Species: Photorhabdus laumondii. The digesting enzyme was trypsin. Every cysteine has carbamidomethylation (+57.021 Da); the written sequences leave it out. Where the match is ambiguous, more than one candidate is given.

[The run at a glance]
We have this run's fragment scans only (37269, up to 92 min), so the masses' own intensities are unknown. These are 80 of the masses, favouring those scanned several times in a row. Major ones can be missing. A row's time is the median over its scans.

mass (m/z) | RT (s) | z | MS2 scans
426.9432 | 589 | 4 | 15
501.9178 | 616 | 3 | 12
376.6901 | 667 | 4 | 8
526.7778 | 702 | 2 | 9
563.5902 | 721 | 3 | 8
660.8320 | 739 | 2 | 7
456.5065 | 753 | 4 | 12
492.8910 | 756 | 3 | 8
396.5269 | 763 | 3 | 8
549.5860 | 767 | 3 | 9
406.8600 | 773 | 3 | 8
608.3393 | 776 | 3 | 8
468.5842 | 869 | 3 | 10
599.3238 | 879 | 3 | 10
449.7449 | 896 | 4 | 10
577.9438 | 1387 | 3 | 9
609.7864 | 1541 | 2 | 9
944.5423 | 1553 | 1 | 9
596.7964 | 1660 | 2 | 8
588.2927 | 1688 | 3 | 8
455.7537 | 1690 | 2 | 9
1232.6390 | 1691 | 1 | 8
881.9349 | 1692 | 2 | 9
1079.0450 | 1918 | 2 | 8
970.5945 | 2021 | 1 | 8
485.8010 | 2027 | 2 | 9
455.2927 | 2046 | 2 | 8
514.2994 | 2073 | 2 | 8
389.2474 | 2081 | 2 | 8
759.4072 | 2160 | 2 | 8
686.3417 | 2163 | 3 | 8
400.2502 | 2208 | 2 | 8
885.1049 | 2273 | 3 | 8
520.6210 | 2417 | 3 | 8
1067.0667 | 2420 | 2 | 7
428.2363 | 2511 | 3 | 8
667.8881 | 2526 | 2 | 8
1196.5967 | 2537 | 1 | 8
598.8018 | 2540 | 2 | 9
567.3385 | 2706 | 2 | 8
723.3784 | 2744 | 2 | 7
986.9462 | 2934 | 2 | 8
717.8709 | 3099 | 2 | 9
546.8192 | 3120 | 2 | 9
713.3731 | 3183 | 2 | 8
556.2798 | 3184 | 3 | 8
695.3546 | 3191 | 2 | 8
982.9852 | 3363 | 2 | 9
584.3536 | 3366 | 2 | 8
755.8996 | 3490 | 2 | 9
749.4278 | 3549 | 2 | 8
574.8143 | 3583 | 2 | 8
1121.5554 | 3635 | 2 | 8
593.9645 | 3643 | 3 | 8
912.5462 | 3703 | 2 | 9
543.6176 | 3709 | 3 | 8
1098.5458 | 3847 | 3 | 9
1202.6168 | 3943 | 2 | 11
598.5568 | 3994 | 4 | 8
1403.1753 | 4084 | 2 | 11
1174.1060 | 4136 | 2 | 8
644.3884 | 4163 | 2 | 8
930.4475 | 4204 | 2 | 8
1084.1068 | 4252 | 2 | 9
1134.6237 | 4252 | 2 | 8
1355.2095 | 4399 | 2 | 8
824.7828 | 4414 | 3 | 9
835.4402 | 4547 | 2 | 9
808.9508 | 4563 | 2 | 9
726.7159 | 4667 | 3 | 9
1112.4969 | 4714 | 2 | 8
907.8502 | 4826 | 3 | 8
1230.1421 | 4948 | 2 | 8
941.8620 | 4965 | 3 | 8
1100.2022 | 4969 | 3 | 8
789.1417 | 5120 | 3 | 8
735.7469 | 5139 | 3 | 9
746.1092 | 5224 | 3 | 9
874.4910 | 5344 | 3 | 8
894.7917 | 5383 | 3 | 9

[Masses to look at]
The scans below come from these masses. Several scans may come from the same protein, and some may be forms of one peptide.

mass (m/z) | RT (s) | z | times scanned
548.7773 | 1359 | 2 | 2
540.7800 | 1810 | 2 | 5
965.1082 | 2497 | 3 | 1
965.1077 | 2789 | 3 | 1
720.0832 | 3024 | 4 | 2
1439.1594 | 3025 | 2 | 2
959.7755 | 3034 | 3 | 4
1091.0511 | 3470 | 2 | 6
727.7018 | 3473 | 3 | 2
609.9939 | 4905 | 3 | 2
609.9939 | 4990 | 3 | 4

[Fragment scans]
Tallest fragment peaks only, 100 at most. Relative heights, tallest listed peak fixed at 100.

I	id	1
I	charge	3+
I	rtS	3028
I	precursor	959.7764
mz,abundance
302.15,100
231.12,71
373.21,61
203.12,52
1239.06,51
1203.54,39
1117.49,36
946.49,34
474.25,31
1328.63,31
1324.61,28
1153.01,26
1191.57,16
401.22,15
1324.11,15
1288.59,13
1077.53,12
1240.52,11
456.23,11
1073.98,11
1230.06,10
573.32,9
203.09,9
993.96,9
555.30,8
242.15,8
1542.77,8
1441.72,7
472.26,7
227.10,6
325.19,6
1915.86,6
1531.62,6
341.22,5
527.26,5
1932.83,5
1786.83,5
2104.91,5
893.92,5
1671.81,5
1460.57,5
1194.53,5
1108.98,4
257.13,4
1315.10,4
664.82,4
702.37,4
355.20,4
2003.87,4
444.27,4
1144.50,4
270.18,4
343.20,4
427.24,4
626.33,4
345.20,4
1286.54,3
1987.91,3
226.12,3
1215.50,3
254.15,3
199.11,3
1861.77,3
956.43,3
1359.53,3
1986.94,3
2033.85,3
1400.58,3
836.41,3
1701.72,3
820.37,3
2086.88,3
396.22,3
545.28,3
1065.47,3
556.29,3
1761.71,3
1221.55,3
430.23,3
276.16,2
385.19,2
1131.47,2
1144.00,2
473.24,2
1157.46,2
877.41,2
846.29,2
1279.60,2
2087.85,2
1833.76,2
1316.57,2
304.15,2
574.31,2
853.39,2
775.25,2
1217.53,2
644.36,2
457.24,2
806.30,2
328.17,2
Proposed peptides:
* VMAVATASCAEDETIHNMPFEVTPEK (very high, 99%)
Matched peaks: 302.15 b3, 231.12 b2, 373.21 y3, 203.12 a2, 1239.06 y22²⁺, 1203.54 y21²⁺, 1117.49 y19²⁺, 946.49 y8, 474.25 y4, 1328.63 y11, 1324.61 y24²⁺+i, 1153.01 b21²⁺, 1191.57 y10, 401.22 b4, 1324.11 y24²⁺, 1288.59 y23²⁺, 1077.53 y9, 1073.98 y18²⁺, 1230.06 y22-H2O²⁺, 203.09 internal-MA, 993.96 y17²⁺, 555.30 b6-H2O, 242.15 internal-AVA, 1542.77 y13, 1441.72 y12, 472.26 b5, 227.10 internal-PE, 1915.86 y16, 1786.83 y15, 893.92 y15²⁺, 1671.81 y14, 1194.53 y21-H2O²⁺, 1108.98 y19-NH3²⁺, 1315.10 y24-H2O²⁺, 664.82 y11²⁺, 702.37 y6, 355.20 y3-H2O, 444.27 a5, 1144.50 b21-H2O²⁺+i, 343.20 internal-AVAT, 626.33 b7-H2O, 199.11 internal-TP, 836.41 y14²⁺, 1065.47 y18-NH3²⁺, 276.16 y2, 1144.00 b21-H2O²⁺, 473.24 internal-PFEV, 1279.60 y23-H2O²⁺

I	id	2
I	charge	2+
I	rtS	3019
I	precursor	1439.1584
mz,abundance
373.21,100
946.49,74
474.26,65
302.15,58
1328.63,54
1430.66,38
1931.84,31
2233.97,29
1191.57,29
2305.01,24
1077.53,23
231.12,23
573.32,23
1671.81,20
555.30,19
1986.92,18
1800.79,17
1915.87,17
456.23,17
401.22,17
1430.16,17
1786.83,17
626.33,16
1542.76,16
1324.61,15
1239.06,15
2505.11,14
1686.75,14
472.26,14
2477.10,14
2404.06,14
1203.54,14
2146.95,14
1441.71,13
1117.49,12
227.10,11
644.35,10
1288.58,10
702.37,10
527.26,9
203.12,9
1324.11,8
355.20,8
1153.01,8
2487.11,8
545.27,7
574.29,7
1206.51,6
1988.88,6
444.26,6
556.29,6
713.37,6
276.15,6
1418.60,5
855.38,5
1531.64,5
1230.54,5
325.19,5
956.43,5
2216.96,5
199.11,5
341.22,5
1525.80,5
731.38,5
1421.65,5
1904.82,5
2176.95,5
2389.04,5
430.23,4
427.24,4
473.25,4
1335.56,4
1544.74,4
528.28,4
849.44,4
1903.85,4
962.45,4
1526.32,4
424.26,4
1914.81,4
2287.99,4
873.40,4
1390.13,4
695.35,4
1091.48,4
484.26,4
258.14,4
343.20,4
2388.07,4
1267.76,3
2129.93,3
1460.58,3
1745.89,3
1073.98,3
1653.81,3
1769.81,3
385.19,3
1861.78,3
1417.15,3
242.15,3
Same neutral mass as scan 1, in a different charge state and at about the same time. Recurring here: scan 1's y15, y16, y18²⁺, y19²⁺, y21²⁺, y22²⁺, y23²⁺ and y24²⁺.
Proposed peptides:
* VMAVATASCAEDETIHNMPFEVTPEK (very high, 99%)
Matched peaks: 373.21 y3, 946.49 y8, 474.26 y4, 302.15 b3, 1328.63 y11, 1430.66 p-NH3²⁺, 1931.84 b18, 2233.97 y19, 1191.57 y10, 2305.01 b21, 1077.53 y9, 231.12 b2, 1671.81 y14, 555.30 b6-H2O, 1986.92 y17, 1800.79 b17, 1915.87 y16, 401.22 b4, 1430.16 p-H2O²⁺, 1786.83 y15, 626.33 b7-H2O, 1542.76 y13, 1324.61 y24²⁺+i, 1239.06 y22²⁺, 2505.11 b23, 1686.75 b16, 472.26 b5, 2477.10 y22, 2404.06 b22, 1203.54 y21²⁺, 2146.95 y18, 1441.71 y12, 1117.49 y19²⁺, 227.10 internal-PE, 644.35 b7, 1288.58 y23²⁺, 702.37 y6, 203.12 a2, 1324.11 y24²⁺, 355.20 y3-H2O, 1153.01 b21²⁺, 2487.11 b23-H2O, 574.29 internal-PFEVT, 1206.51 b12, 444.26 a5, 556.29 y5-NH3, 713.37 b8-H2O, 276.15 y2, 1418.60 b14-H2O, 1230.54 y22-NH3²⁺, 2216.96 y19-NH3, 199.11 internal-TP, 731.38 b8, 1904.82 a18+i, 2389.04 y21-NH3, 1335.56 b13, 849.44 y7, 1903.85 a18, 962.45 b10, 1914.81 b18-NH3, 2287.99 b21-NH3, 873.40 b9-H2O, 1091.48 b11, 258.14 y2-H2O, 343.20 internal-AVAT, 2388.07 y21-H2O, 2129.93 y18-NH3, 1073.98 y18²⁺, 1653.81 y14-H2O, 1769.81 y15-NH3, 242.15 internal-AVA

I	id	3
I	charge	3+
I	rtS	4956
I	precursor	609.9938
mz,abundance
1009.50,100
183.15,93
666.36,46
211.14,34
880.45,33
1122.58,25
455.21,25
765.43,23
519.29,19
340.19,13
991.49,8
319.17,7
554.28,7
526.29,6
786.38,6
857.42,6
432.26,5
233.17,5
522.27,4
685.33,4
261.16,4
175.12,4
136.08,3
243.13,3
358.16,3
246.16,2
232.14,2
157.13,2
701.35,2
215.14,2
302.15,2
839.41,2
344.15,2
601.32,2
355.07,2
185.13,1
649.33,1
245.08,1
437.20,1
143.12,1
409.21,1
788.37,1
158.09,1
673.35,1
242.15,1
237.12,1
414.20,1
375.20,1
Proposed peptides:
* FLIAGIGDALATYFEAR (high, 90%)
Matched peaks: 786.38 y6, 857.42 y7, 233.17 a2, 522.27 y4, 685.33 y5, 261.16 b2, 175.12 y1, 136.08 Imm-Y, 246.16 y2, 839.41 y7-H2O, 158.09 y1-NH3, 375.20 y3

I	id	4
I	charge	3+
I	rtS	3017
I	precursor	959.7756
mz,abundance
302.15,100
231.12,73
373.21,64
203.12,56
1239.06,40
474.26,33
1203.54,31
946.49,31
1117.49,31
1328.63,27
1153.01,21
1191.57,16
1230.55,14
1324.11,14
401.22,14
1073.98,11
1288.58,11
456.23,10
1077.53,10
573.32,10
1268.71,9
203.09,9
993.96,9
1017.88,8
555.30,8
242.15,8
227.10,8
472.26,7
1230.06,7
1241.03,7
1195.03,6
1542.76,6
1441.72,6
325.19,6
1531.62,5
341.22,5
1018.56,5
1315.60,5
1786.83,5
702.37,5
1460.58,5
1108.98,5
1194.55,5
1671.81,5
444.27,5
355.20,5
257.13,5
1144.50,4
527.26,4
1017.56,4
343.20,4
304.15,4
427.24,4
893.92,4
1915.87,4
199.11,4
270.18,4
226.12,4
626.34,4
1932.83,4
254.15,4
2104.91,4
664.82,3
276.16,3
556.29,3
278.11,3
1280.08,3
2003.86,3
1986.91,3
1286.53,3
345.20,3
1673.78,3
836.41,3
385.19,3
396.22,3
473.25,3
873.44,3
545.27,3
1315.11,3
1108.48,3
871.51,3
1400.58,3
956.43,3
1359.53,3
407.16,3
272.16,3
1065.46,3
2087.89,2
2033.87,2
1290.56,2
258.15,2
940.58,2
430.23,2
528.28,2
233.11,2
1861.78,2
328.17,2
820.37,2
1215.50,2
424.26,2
Same precursor as scan 1 and at about the same time. Shared peaks include scan 1's y16, y17²⁺, y18²⁺, y19²⁺, y21²⁺, y22²⁺, y23²⁺ and y24²⁺.
Proposed peptides:
* VMAVATASCAEDETIHNMPFEVTPEK (very high, 99%)
Matched peaks: 302.15 b3, 231.12 b2, 373.21 y3, 203.12 a2, 1239.06 y22²⁺, 474.26 y4, 1203.54 y21²⁺, 946.49 y8, 1117.49 y19²⁺, 1328.63 y11, 1153.01 b21²⁺, 1191.57 y10, 1230.55 y22-NH3²⁺, 1324.11 y24²⁺, 401.22 b4, 1073.98 y18²⁺, 1288.58 y23²⁺, 1077.53 y9, 203.09 internal-MA, 993.96 y17²⁺, 555.30 b6-H2O, 242.15 internal-AVA, 227.10 internal-PE, 472.26 b5, 1230.06 y22-H2O²⁺, 1195.03 y21-NH3²⁺, 1542.76 y13, 1441.72 y12, 1315.60 y24-NH3²⁺, 1786.83 y15, 702.37 y6, 1108.98 y19-NH3²⁺, 1671.81 y14, 444.27 a5, 355.20 y3-H2O, 343.20 internal-AVAT, 893.92 y15²⁺, 1915.87 y16, 199.11 internal-TP, 626.34 b7-H2O, 254.15 internal-VAT-H2O, 664.82 y11²⁺, 276.16 y2, 1280.08 y23-NH3²⁺, 1986.91 y17, 836.41 y14²⁺, 1315.11 y24-H2O²⁺, 1108.48 y19-H2O²⁺, 272.16 internal-VAT, 1065.46 y18-NH3²⁺, 258.15 y2-H2O

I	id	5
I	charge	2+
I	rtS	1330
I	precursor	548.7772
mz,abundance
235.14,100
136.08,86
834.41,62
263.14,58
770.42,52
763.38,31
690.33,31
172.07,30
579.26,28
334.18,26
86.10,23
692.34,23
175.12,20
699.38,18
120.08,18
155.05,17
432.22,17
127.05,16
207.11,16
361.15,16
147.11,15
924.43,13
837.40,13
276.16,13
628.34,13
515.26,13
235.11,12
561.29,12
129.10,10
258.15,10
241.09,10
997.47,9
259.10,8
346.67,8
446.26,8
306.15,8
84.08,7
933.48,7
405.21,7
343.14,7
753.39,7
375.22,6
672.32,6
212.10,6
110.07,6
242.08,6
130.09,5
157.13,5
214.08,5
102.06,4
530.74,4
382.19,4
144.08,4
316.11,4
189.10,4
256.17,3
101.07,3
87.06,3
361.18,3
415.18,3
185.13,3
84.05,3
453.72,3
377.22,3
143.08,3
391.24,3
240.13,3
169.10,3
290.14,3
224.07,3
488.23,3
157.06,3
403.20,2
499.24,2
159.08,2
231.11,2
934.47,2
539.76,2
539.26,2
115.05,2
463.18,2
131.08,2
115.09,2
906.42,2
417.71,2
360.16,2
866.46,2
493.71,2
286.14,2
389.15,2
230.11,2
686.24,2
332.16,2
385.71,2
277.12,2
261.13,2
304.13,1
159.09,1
Proposed peptides:
* VYAAIM(ox)AADR (very high, 99%)
Matched peaks: 235.14 a2, 136.08 Imm-Y, 834.41 y8, 263.14 b2, 770.42 y8-CH4SO, 763.38 y7, 579.26 y5, 334.18 b3, 86.10 Imm-L/I, 692.34 y6, 175.12 y1, 699.38 y7-CH4SO, 432.22 y4, 207.11 internal-YA-CO, 628.34 y6-CH4SO, 515.26 y5-CH4SO, 235.11 internal-YA, 997.47 y9, 346.67 y6²⁺, 306.15 internal-YAA, 933.48 y9-CH4SO, 405.21 b4, 157.13 internal-AI-CO, 382.19 y7²⁺, 256.17 internal-AAI, 361.18 y3, 185.13 internal-AI, 377.22 a4, 143.08 internal-AA, 290.14 y2, 403.20 internal-AAIM(ox), 499.24 y9²⁺, 115.09 internal-AA-CO, 417.71 y8²⁺, 332.16 internal-AIM(ox), 385.71 y8-CH4SO²⁺, 261.13 internal-IM(ox)
Likely interfering peptide: GNSFEDAVEK, charge 2, m/z 548.25; its peaks: 147.11 y1, 172.07 b2, 259.10 b3, 276.16 y2, 375.22 y3, 446.26 y4, 561.29 y5, 690.33 y6, 837.40 y7, 924.43 y8

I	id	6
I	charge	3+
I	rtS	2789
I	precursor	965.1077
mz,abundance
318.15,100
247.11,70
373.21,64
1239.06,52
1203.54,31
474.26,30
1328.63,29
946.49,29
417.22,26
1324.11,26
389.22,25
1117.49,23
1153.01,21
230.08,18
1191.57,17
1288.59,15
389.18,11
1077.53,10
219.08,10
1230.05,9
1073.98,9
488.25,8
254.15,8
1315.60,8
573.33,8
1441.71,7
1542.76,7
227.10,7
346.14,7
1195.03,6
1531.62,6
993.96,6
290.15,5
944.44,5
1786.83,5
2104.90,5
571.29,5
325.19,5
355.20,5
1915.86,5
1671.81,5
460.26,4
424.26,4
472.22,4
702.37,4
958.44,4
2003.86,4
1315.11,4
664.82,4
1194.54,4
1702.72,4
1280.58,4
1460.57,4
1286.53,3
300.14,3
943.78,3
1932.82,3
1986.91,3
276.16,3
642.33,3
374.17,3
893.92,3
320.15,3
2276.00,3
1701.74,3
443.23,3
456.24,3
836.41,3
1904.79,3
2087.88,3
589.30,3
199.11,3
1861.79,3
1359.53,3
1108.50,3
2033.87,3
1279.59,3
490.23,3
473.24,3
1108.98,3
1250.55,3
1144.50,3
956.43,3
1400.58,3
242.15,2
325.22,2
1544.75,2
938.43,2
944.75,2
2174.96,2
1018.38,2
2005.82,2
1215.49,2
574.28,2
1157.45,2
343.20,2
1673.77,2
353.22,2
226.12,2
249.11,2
Against scan 1, this peptide measures about 15.99 Da heavier. The peaks in common include scan 1's y16, y17²⁺, y18²⁺, y19²⁺, y21²⁺, y22²⁺, y23²⁺ and y24²⁺. Shifted by that mass: scan 1's b2 to 247.11, b3 to 318.15, b4 to 417.22, b5 to 488.25.
Proposed peptides:
* VM(ox)AVATASCAEDETIHNMPFEVTPEK (very high, 99%)
Matched peaks: 318.15 b3, 247.11 b2, 373.21 y3, 1239.06 y22²⁺, 1203.54 y21²⁺, 474.26 y4, 1328.63 y11, 946.49 y8, 417.22 b4, 1324.11 y24²⁺, 389.22 a4, 1117.49 y19²⁺, 1153.01 y20²⁺, 1191.57 y10, 1288.59 y23²⁺, 389.18 internal-M(ox)AVA, 1077.53 y9, 219.08 internal-M(ox)A, 1230.05 y22-H2O²⁺, 1073.98 y18²⁺, 488.25 b5, 254.15 b3-CH4SO, 1315.60 y24-NH3²⁺, 573.33 y5, 1441.71 y12, 1542.76 y13, 227.10 internal-PE, 1195.03 y21-NH3²⁺, 993.96 y17²⁺, 290.15 a3, 1786.83 y15, 571.29 b6-H2O, 355.20 y3-H2O, 1915.86 y16, 1671.81 y14, 460.26 a5, 424.26 b5-CH4SO, 702.37 y6, 958.44 y16²⁺, 1315.11 y24-H2O²⁺, 664.82 y11²⁺, 300.14 b3-H2O, 943.78 p-CH4SO³⁺, 1986.91 y17, 276.16 y2, 642.33 b7-H2O, 374.17 internal-PFE, 893.92 y15²⁺, 456.24 y4-H2O, 836.41 y14²⁺, 589.30 b6, 199.11 internal-TP, 473.24 internal-PFEV, 1108.98 y19-NH3²⁺, 1144.50 y20-NH3²⁺, 242.15 internal-AVA, 343.20 internal-AVAT, 353.22 b4-CH4SO

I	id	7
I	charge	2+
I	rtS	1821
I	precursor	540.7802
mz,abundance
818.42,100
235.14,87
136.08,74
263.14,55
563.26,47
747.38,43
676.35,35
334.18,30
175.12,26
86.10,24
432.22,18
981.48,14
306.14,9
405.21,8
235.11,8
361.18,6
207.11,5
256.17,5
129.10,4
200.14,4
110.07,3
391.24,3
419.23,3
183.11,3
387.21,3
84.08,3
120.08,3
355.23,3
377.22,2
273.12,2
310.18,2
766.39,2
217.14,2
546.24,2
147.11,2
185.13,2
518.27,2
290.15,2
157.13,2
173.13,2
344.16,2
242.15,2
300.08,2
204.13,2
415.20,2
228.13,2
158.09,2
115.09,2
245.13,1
Against scan 5, the neutral mass is about 15.99 Da lighter. Recurring here: scan 5's b2, b3, b4, y1, y2, y3 and y4. Moved by the same mass: scan 5's y5 to 563.26, y6 to 676.35, y7 to 747.38, y8 to 818.42, y9 to 981.48.
Proposed peptides:
* VYAAIMAADR (very high, 99%)
Matched peaks: 818.42 y8, 235.14 a2, 136.08 Imm-Y, 263.14 b2, 563.26 y5, 747.38 y7, 676.35 y6, 334.18 b3, 175.12 y1, 86.10 Imm-L/I, 432.22 y4, 981.48 y9, 306.14 internal-YAA, 405.21 b4, 235.11 internal-YA, 361.18 y3, 207.11 internal-YA-CO, 256.17 internal-AAI, 419.23 internal-YAAI, 387.21 b4-H2O, 377.22 a4, 273.12 y2-NH3, 546.24 y5-NH3, 185.13 internal-AI, 290.15 y2, 157.13 internal-AI-CO, 344.16 y3-NH3, 415.20 y4-NH3, 158.09 y1-NH3, 245.13 b2-H2O

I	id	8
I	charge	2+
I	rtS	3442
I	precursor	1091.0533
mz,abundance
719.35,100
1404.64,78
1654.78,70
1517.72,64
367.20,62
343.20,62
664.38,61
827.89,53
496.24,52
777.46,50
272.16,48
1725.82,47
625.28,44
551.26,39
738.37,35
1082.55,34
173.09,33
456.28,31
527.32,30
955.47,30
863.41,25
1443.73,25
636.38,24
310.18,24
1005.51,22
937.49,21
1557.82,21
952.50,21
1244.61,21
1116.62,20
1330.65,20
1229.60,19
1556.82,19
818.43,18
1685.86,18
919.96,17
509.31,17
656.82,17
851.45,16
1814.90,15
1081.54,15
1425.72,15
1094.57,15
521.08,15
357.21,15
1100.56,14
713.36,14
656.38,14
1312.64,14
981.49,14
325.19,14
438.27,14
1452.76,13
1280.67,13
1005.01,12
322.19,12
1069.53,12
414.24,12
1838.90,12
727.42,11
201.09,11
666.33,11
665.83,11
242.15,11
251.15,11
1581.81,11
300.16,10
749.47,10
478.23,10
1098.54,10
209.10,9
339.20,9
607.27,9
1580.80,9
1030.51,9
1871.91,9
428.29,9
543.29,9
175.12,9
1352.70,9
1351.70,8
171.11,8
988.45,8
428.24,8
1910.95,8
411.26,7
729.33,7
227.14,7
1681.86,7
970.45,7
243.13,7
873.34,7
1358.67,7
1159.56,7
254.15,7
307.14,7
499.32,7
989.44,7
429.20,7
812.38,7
Proposed peptides:
* TAVALAHLCYETLLEEGYK (very high, 99%)
Matched peaks: 1404.64 y11, 1654.78 y13, 1517.72 y12, 367.20 y3, 343.20 b4, 664.38 b7, 827.89 y13²⁺, 496.24 y4, 777.46 b8, 272.16 b3, 1725.82 y14, 625.28 y5, 738.37 y6, 1082.55 p-NH3²⁺, 173.09 b2, 456.28 b5, 527.32 b6, 955.47 y16²⁺, 863.41 y14²⁺, 1443.73 b13, 636.38 a7, 310.18 y2, 1005.51 y17²⁺+i, 937.49 b9, 1557.82 b14+i, 952.50 y8, 1244.61 y10, 1330.65 b12, 1229.60 b11, 1556.82 b14, 1685.86 b15, 919.96 y15²⁺, 509.31 b6-H2O, 656.82 b12-H2O²⁺, 851.45 y7, 1814.90 b16, 1081.54 y9, 1425.72 b13-H2O, 1100.56 b10, 713.36 b13-H2O²⁺, 1312.64 b12-H2O, 325.19 b4-H2O, 438.27 b5-H2O, 1005.01 y17²⁺, 322.19 internal-LAH, 1838.90 y15, 666.33 b12²⁺+i, 665.83 b12²⁺, 242.15 internal-AVA, 251.15 internal-HL, 749.47 a8, 478.23 y4-H2O, 209.10 internal-AH, 607.27 y5-H2O, 1871.91 b17, 428.29 a5, 171.11 internal-AV, 243.13 internal-LE, 254.15 b3-H2O, 499.32 a6
Likely interfering peptide: EAVEATGATASVIYVPAPFCK, charge 2, m/z 1091.05; its peaks: 201.09 b2, 300.16 b3, 307.14 y2, 429.20 b4, 551.26 y4, 719.35 y6, 729.33 b8, 818.43 y7, 981.49 y8, 988.45 b11, 1094.57 y9, 1280.67 y11, 1351.70 y12, 1452.76 y13, 1580.80 y15, 1681.86 y16

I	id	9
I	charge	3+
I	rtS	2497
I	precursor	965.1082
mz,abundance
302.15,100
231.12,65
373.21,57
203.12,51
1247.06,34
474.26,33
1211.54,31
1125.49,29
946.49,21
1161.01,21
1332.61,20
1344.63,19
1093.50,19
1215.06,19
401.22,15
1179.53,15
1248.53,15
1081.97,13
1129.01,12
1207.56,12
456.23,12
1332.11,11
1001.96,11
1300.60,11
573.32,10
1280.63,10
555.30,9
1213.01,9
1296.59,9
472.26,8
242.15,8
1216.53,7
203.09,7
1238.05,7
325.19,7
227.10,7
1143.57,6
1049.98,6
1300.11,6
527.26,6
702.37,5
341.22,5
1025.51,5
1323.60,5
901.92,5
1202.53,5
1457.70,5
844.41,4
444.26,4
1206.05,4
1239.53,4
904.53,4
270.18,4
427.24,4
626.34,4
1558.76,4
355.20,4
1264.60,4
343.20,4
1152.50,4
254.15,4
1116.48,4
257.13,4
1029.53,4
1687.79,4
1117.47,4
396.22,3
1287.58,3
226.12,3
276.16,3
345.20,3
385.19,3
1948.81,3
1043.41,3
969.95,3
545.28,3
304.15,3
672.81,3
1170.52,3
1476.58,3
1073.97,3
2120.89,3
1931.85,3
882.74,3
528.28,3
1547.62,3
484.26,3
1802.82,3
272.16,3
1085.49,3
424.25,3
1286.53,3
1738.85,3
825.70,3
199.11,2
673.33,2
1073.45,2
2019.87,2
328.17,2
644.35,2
Same precursor as scan 6, but 5 min earlier. A modification may sit on another residue here, which would move the fragments between the two sites. Recurring here: that scan's y2, y3, y4, y6 and y8.
Proposed peptides:
* VMAVATASCAEDETIHNM(ox)PFEVTPEK (very high, 99%)
Matched peaks: 302.15 b3, 231.12 b2, 373.21 y3, 203.12 a2, 1247.06 y22²⁺, 474.26 y4, 1211.54 y21²⁺, 1125.49 y19²⁺, 946.49 y8, 1161.01 b21²⁺, 1332.61 y24²⁺+i, 1344.63 y11, 1093.50 y19-CH4SO²⁺, 1215.06 y22-CH4SO²⁺, 401.22 b4, 1179.53 y21-CH4SO²⁺, 1081.97 y18²⁺, 1207.56 y10, 1332.11 y24²⁺, 1001.96 y17²⁺, 1300.60 b24-H2O²⁺, 1280.63 y11-CH4SO, 555.30 b6-H2O, 1296.59 y23²⁺, 472.26 b5, 242.15 internal-AVA, 203.09 internal-MA, 1238.05 y22-H2O²⁺, 227.10 internal-PE, 1143.57 y10-CH4SO, 1049.98 y18-CH4SO²⁺, 1300.11 y24-CH4SO²⁺, 702.37 y6, 1323.60 y24-NH3²⁺, 901.92 y15²⁺, 1202.53 y21-H2O²⁺, 1457.70 y12, 844.41 y14²⁺, 444.26 a5, 626.34 b7-H2O, 1558.76 y13, 355.20 y3-H2O, 343.20 internal-AVAT, 1152.50 b21-NH3²⁺, 254.15 internal-VAT-H2O, 1116.48 y19-H2O²⁺, 1029.53 y9-CH4SO, 1687.79 y14, 1287.58 y23-H2O²⁺, 276.16 y2, 969.95 y17-CH4SO²⁺, 672.81 y11²⁺, 1931.85 y16, 1802.82 y15, 272.16 internal-VAT, 1738.85 y15-CH4SO, 199.11 internal-TP, 644.35 b7

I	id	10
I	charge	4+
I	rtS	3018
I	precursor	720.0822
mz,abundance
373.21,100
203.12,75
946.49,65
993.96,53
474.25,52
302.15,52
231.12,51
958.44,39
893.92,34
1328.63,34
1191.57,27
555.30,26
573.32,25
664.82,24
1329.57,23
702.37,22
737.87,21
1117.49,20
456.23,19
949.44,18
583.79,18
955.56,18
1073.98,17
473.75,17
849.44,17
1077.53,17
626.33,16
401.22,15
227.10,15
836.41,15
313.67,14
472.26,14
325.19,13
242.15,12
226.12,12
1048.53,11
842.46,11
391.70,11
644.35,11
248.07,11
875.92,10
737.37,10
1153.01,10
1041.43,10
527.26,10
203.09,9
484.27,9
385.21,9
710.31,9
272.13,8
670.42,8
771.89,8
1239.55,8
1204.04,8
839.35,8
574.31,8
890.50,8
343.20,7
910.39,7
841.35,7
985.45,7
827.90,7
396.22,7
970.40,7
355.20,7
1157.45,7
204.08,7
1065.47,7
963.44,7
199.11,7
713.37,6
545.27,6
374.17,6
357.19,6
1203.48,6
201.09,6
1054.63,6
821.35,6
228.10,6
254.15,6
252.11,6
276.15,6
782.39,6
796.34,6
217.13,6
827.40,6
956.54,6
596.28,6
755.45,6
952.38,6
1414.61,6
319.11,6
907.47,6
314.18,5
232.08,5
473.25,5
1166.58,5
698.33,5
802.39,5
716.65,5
Same neutral mass as scan 2, in a different charge state and at about the same time. Recurring here: that scan's y6, y7, y8, y9, y10, y11, y18²⁺ and y19²⁺.
Proposed peptides:
* VMAVATASCAEDETIHNMPFEVTPEK (very high, 99%)
Matched peaks: 373.21 y3, 203.12 a2, 946.49 y8, 993.96 y17²⁺, 474.25 y4, 302.15 b3, 231.12 b2, 958.44 y16²⁺, 893.92 y15²⁺, 1328.63 y11, 1191.57 y10, 555.30 b6-H2O, 664.82 y11²⁺, 702.37 y6, 1117.49 y19²⁺, 949.44 y16-H2O²⁺, 1073.98 y18²⁺, 473.75 y8²⁺, 849.44 y7, 1077.53 y9, 626.33 b7-H2O, 401.22 b4, 227.10 internal-PE, 836.41 y14²⁺, 472.26 b5, 242.15 internal-AVA, 644.35 b7, 248.07 internal-SC, 1153.01 b21²⁺, 203.09 internal-MA, 771.89 y13²⁺, 343.20 internal-AVAT, 985.45 y17-NH3²⁺, 827.90 y14-H2O²⁺+i, 355.20 y3-H2O, 204.08 internal-CA-CO, 1065.47 y18-NH3²⁺, 199.11 internal-TP, 713.37 b8-H2O, 374.17 internal-PFE, 201.09 internal-AE, 252.11 internal-HN, 276.15 y2, 827.40 y14-H2O²⁺, 319.11 internal-ASC, 232.08 internal-CA

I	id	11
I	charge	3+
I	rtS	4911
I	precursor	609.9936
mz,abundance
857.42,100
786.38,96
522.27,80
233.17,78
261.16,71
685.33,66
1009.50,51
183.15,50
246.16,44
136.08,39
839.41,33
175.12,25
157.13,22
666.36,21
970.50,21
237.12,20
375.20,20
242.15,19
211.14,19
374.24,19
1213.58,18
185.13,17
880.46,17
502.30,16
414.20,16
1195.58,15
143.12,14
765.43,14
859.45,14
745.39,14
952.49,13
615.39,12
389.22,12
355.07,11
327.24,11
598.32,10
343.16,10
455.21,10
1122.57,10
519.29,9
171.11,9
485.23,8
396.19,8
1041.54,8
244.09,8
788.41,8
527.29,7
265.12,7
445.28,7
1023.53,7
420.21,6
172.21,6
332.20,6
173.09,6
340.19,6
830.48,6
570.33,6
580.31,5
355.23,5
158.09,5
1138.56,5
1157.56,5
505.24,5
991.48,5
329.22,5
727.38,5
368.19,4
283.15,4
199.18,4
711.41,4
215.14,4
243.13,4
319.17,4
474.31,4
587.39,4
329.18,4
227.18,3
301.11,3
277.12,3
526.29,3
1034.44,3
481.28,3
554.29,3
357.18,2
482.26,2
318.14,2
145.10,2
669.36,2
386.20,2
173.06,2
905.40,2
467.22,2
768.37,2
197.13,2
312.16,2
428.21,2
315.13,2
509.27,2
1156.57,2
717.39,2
The same precursor as scan 3. The peaks in common include that scan's b2, y1, y2, y3, y4, y5, y6 and y7.
Proposed peptides:
* FLIAGIGDALATYFEAR (very high, 99%)
Matched peaks: 857.42 y7, 786.38 y6, 522.27 y4, 233.17 a2, 261.16 b2, 685.33 y5, 246.16 y2, 136.08 Imm-Y, 839.41 y7-H2O, 175.12 y1, 157.13 internal-IA-CO, 970.50 y8, 237.12 internal-TY-CO, 375.20 y3, 242.15 internal-IAG, 374.24 b3, 1213.58 y11, 185.13 internal-IA, 502.30 b5, 1195.58 y11-H2O, 143.12 internal-GI-CO, 952.49 y8-H2O, 615.39 b6, 343.16 internal-GIGD, 171.11 internal-GI, 1041.54 y9, 244.09 internal-GDA, 265.12 internal-TY, 445.28 b4, 1023.53 y9-H2O, 420.21 y7-H2O²⁺, 173.09 internal-AT, 355.23 internal-LIAG, 158.09 y1-NH3, 1138.56 y10-H2O, 505.24 y4-NH3, 199.18 internal-LI-CO, 474.31 a5, 587.39 a6, 227.18 internal-LI, 277.12 internal-FE, 357.18 internal-IGDA, 145.10 internal-AT-CO, 173.06 internal-GD, 768.37 y6-H2O, 1156.57 y10

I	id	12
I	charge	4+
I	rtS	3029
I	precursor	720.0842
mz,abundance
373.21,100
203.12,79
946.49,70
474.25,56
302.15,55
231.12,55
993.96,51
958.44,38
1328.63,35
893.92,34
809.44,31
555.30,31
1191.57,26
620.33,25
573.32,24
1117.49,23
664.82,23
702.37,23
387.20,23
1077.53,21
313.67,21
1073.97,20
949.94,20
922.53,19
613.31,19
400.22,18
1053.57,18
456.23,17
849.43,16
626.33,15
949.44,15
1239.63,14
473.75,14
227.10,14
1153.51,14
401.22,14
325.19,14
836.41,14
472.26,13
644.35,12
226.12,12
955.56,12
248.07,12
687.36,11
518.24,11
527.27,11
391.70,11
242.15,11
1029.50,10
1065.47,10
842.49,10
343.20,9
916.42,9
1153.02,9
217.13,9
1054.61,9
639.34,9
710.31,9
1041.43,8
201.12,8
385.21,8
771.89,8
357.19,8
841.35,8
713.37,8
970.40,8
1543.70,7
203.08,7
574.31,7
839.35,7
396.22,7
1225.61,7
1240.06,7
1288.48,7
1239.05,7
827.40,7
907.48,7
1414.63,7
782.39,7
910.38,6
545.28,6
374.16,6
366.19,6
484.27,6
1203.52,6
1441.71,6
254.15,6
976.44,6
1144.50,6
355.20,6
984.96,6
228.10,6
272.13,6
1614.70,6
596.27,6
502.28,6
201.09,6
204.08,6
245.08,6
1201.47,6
The same neutral mass as scan 1, at another charge and at about the same time. Recurring here: that scan's y12, y14²⁺, y15²⁺, y17²⁺, y18²⁺, y19²⁺, y21²⁺ and y22²⁺.
Proposed peptides:
* VMAVATASCAEDETIHNMPFEVTPEK (very high, 99%)
Matched peaks: 373.21 y3, 203.12 a2, 946.49 y8, 474.25 y4, 302.15 b3, 231.12 b2, 993.96 y17²⁺, 958.44 y16²⁺, 1328.63 y11, 893.92 y15²⁺, 555.30 b6-H2O, 1191.57 y10, 1117.49 y19²⁺, 664.82 y11²⁺, 702.37 y6, 1077.53 y9, 1073.97 y18²⁺, 949.94 y16-NH3²⁺, 849.43 y7, 626.33 b7-H2O, 949.44 y16-H2O²⁺, 473.75 y8²⁺, 227.10 internal-PE, 401.22 b4, 836.41 y14²⁺, 472.26 b5, 644.35 b7, 248.07 internal-SC, 242.15 internal-AVA, 1065.47 y18-NH3²⁺, 343.20 internal-AVAT, 201.12 internal-VT, 771.89 y13²⁺, 713.37 b8-H2O, 203.08 internal-MA, 1239.05 y22²⁺, 827.40 y14-H2O²⁺, 1203.52 y21²⁺, 1441.71 y12, 355.20 y3-H2O, 984.96 y17-H2O²⁺, 201.09 internal-AE, 245.08 internal-ED

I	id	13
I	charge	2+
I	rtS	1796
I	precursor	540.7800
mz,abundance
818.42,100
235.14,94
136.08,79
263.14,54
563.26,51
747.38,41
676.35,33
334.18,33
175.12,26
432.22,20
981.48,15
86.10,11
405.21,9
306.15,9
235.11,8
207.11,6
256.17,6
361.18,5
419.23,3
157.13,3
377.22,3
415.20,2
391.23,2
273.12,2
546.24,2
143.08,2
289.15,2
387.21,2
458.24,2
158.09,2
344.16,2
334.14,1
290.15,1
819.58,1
The same precursor as scan 7 and at about the same time. Shared peaks include that scan's y2, y3, y4, y5, y6, y7, y8 and y9.
Proposed peptides:
* VYAAIMAADR (very high, 99%)
Matched peaks: 818.42 y8, 235.14 a2, 136.08 Imm-Y, 263.14 b2, 563.26 y5, 747.38 y7, 676.35 y6, 334.18 b3, 175.12 y1, 432.22 y4, 981.48 y9, 86.10 Imm-L/I, 405.21 b4, 306.15 internal-YAA, 235.11 internal-YA, 207.11 internal-YA-CO, 256.17 internal-AAI, 361.18 y3, 419.23 internal-YAAI, 377.22 a4, 415.20 y4-NH3, 273.12 y2-NH3, 546.24 y5-NH3, 143.08 internal-AA, 387.21 internal-AAIM, 158.09 y1-NH3, 344.16 y3-NH3, 290.15 y2

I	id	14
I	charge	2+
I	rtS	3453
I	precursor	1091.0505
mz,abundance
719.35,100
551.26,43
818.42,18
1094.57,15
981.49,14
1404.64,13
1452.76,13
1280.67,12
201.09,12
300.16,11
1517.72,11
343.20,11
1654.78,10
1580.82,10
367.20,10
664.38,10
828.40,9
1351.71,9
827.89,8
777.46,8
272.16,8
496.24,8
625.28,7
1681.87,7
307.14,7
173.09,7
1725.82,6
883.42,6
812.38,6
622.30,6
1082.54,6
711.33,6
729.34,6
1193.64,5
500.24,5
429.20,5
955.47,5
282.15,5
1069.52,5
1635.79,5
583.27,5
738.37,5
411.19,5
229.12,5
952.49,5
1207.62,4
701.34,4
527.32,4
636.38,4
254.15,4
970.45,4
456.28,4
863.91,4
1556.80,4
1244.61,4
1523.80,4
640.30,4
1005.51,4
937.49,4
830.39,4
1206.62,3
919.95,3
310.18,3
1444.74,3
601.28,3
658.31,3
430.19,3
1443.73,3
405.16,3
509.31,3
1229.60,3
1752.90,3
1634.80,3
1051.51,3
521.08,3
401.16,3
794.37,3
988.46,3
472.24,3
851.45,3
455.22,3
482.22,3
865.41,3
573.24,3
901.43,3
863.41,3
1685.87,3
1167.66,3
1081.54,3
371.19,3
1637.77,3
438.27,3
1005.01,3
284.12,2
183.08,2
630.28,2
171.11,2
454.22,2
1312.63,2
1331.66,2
The same precursor as scan 8 and at about the same time. Recurring here: scan 8's y12, y13, y13²⁺, y14, y14²⁺, y15²⁺, y16²⁺ and y17²⁺.
Proposed peptides:
* TAVALAHLCYETLLEEGYK (very high, 99%)
Matched peaks: 1404.64 y11, 1517.72 y12, 343.20 b4, 1654.78 y13, 367.20 y3, 664.38 b7, 828.40 y13²⁺+i, 827.89 y13²⁺, 777.46 b8, 272.16 b3, 496.24 y4, 625.28 y5, 173.09 b2, 1725.82 y14, 1082.54 p-NH3²⁺, 955.47 y16²⁺, 738.37 y6, 411.19 internal-HLC, 952.49 y8, 527.32 b6, 636.38 a7, 254.15 b3-H2O, 456.28 b5, 863.91 y14²⁺+i, 1556.80 b14, 1244.61 y10, 1005.51 y17²⁺+i, 937.49 b9, 919.95 y15²⁺, 310.18 y2, 1444.74 b13+i, 1443.73 b13, 509.31 b6-H2O, 1229.60 b11, 851.45 y7, 482.22 internal-AHLC, 863.41 y14²⁺, 1685.87 b15, 1081.54 y9, 438.27 b5-H2O, 1005.01 y17²⁺, 1312.63 b12-H2O
Likely interfering peptide: EAVEATGATASVIYVPAPFCK, charge 2, m/z 1091.05; its peaks: 201.09 b2, 300.16 b3, 307.14 y2, 429.20 b4, 454.22 y3, 500.24 b5, 551.26 y4, 601.28 b6, 622.30 y5, 658.31 b7, 719.35 y6, 729.34 b8, 818.42 y7, 830.39 b9, 901.43 b10, 981.49 y8, 988.46 b11, 1094.57 y9, 1193.64 y10, 1280.67 y11, 1351.71 y12, 1452.76 y13, 1523.80 y14, 1580.82 y15, 1681.87 y16, 1752.90 y17

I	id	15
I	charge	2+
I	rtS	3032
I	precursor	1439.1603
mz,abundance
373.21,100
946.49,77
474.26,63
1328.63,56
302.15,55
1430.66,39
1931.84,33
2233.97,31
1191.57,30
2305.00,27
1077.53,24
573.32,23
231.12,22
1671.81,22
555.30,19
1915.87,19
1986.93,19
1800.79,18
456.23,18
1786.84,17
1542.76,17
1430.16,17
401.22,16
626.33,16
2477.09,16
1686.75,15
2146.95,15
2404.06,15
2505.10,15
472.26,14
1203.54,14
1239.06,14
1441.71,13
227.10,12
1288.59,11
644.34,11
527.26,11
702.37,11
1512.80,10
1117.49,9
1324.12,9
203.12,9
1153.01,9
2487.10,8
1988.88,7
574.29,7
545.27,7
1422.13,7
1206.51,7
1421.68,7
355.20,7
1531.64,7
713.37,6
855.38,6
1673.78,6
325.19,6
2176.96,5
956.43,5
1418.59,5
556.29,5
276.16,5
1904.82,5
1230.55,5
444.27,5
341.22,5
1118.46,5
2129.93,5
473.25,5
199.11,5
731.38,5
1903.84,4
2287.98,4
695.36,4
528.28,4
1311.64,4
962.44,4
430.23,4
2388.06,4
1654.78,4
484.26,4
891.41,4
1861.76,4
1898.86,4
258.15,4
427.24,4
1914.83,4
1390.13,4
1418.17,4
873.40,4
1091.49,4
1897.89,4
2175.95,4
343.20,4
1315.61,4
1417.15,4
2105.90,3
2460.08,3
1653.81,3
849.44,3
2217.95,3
The same neutral mass as scan 4, at another charge and at about the same time. Shared peaks include that scan's y15, y16, y17, y19²⁺, y21²⁺, y22²⁺, y23²⁺ and y24²⁺.
Proposed peptides:
* VMAVATASCAEDETIHNMPFEVTPEK (very high, 99%)
Matched peaks: 373.21 y3, 946.49 y8, 474.26 y4, 1328.63 y11, 302.15 b3, 1430.66 p-NH3²⁺, 1931.84 b18, 2233.97 y19, 1191.57 y10, 2305.00 b21, 1077.53 y9, 231.12 b2, 1671.81 y14, 555.30 b6-H2O, 1915.87 y16, 1986.93 y17, 1800.79 b17, 1786.84 y15, 1542.76 y13, 1430.16 p-H2O²⁺, 401.22 b4, 626.33 b7-H2O, 2477.09 y22, 1686.75 b16, 2146.95 y18, 2404.06 b22, 2505.10 b23, 472.26 b5, 1203.54 y21²⁺, 1239.06 y22²⁺, 1441.71 y12, 227.10 internal-PE, 1288.59 y23²⁺, 644.34 b7, 702.37 y6, 1117.49 y19²⁺, 1324.12 y24²⁺, 203.12 a2, 1153.01 b21²⁺, 2487.10 b23-H2O, 574.29 internal-PFEVT, 1206.51 b12, 355.20 y3-H2O, 713.37 b8-H2O, 2176.96 b20+i, 1418.59 b14-H2O, 556.29 b6-H2O+i, 276.16 y2, 1904.82 a18+i, 1230.55 y22-NH3²⁺, 444.27 a5, 2129.93 y18-NH3, 199.11 internal-TP, 731.38 b8, 1903.84 a18, 2287.98 b21-NH3, 962.44 b10, 2388.06 y21-H2O, 1654.78 y14-NH3, 891.41 b9, 1898.86 y16-NH3, 258.15 y2-H2O, 873.40 b9-H2O, 1091.49 b11, 2175.95 b20, 343.20 internal-AVAT, 2460.08 y22-NH3, 1653.81 y14-H2O, 849.44 y7

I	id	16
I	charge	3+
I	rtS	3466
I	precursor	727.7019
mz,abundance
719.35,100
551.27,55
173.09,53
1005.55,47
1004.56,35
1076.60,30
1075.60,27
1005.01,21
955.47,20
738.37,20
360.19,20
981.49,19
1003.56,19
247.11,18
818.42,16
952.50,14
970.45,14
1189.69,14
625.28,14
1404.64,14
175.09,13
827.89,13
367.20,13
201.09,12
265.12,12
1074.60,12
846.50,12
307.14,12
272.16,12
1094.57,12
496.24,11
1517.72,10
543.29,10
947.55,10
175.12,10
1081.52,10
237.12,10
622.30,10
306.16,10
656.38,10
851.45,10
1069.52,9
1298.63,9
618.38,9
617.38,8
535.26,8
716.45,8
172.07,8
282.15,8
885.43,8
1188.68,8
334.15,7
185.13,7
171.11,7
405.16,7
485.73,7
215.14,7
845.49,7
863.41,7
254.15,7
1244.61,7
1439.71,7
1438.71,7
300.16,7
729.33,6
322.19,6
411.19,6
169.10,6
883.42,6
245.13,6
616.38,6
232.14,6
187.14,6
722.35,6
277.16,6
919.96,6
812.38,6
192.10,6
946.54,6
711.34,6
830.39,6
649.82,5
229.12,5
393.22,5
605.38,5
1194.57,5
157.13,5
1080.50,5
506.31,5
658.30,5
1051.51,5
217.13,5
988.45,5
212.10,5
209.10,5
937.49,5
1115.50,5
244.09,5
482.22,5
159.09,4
Same neutral mass as scan 14, in a different charge state and at about the same time. The peaks in common include that scan's y10, y11, y12, y13²⁺, y14²⁺, y15²⁺, y16²⁺ and y17²⁺.
Proposed peptides:
* TAVALAHLCYETLLEEGYK (very high, 99%)
Matched peaks: 173.09 b2, 1005.01 y17²⁺, 955.47 y16²⁺, 738.37 y6, 952.50 y8, 625.28 y5, 1404.64 y11, 827.89 y13²⁺, 367.20 y3, 272.16 b3, 496.24 y4, 1517.72 y12, 851.45 y7, 863.41 y14²⁺, 254.15 b3-H2O, 1244.61 y10, 322.19 internal-LAH, 411.19 internal-HLC, 919.96 y15²⁺, 393.22 internal-ALAH, 937.49 b9, 482.22 internal-AHLC
Likely interfering peptide: EAVEATGATASVIYVPAPFCK, charge 3, m/z 727.70; its peaks: 201.09 b2, 300.16 b3, 307.14 y2, 551.27 y4, 622.30 y5, 658.30 b7, 719.35 y6, 729.33 b8, 818.42 y7, 830.39 b9, 981.49 y8, 988.45 b11, 1094.57 y9

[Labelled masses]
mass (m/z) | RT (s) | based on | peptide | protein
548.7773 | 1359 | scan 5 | VYAAIM(ox)AADR | Glycerol dehydrogenase (A0A6L9JRX2)
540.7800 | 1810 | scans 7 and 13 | VYAAIMAADR | Glycerol dehydrogenase (A0A6L9JRX2)
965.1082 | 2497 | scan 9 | VMAVATASCAEDETIHNM(ox)PFEVTPEK | Glycerol dehydrogenase (A0A6L9JRX2)
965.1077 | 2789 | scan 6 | VM(ox)AVATASCAEDETIHNMPFEVTPEK | Glycerol dehydrogenase (A0A6L9JRX2)
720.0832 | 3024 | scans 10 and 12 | VMAVATASCAEDETIHNMPFEVTPEK | Glycerol dehydrogenase (A0A6L9JRX2)
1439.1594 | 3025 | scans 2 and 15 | VMAVATASCAEDETIHNMPFEVTPEK | Glycerol dehydrogenase (A0A6L9JRX2)
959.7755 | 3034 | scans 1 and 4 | VMAVATASCAEDETIHNMPFEVTPEK | Glycerol dehydrogenase (A0A6L9JRX2)
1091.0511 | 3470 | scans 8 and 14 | TAVALAHLCYETLLEEGYK | Glycerol dehydrogenase (A0A6L9JRX2)
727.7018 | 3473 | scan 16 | TAVALAHLCYETLLEEGYK | Glycerol dehydrogenase (A0A6L9JRX2)
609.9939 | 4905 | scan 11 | FLIAGIGDALATYFEAR | Glycerol dehydrogenase (A0A6L9JRX2)
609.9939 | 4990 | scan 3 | FLIAGIGDALATYFEAR | Glycerol dehydrogenase (A0A6L9JRX2)

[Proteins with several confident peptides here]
- Scans 1, 2, 3, 4, 5, 6, 7, 8, 9, 10, 11, 12, 13, 14, 15 and 16: 4 peptides of Glycerol dehydrogenase (GPY51_23010, A0A6L9JRX2). These scans cover residues 164-180, 198-216 and 324-359 of its 366 residues.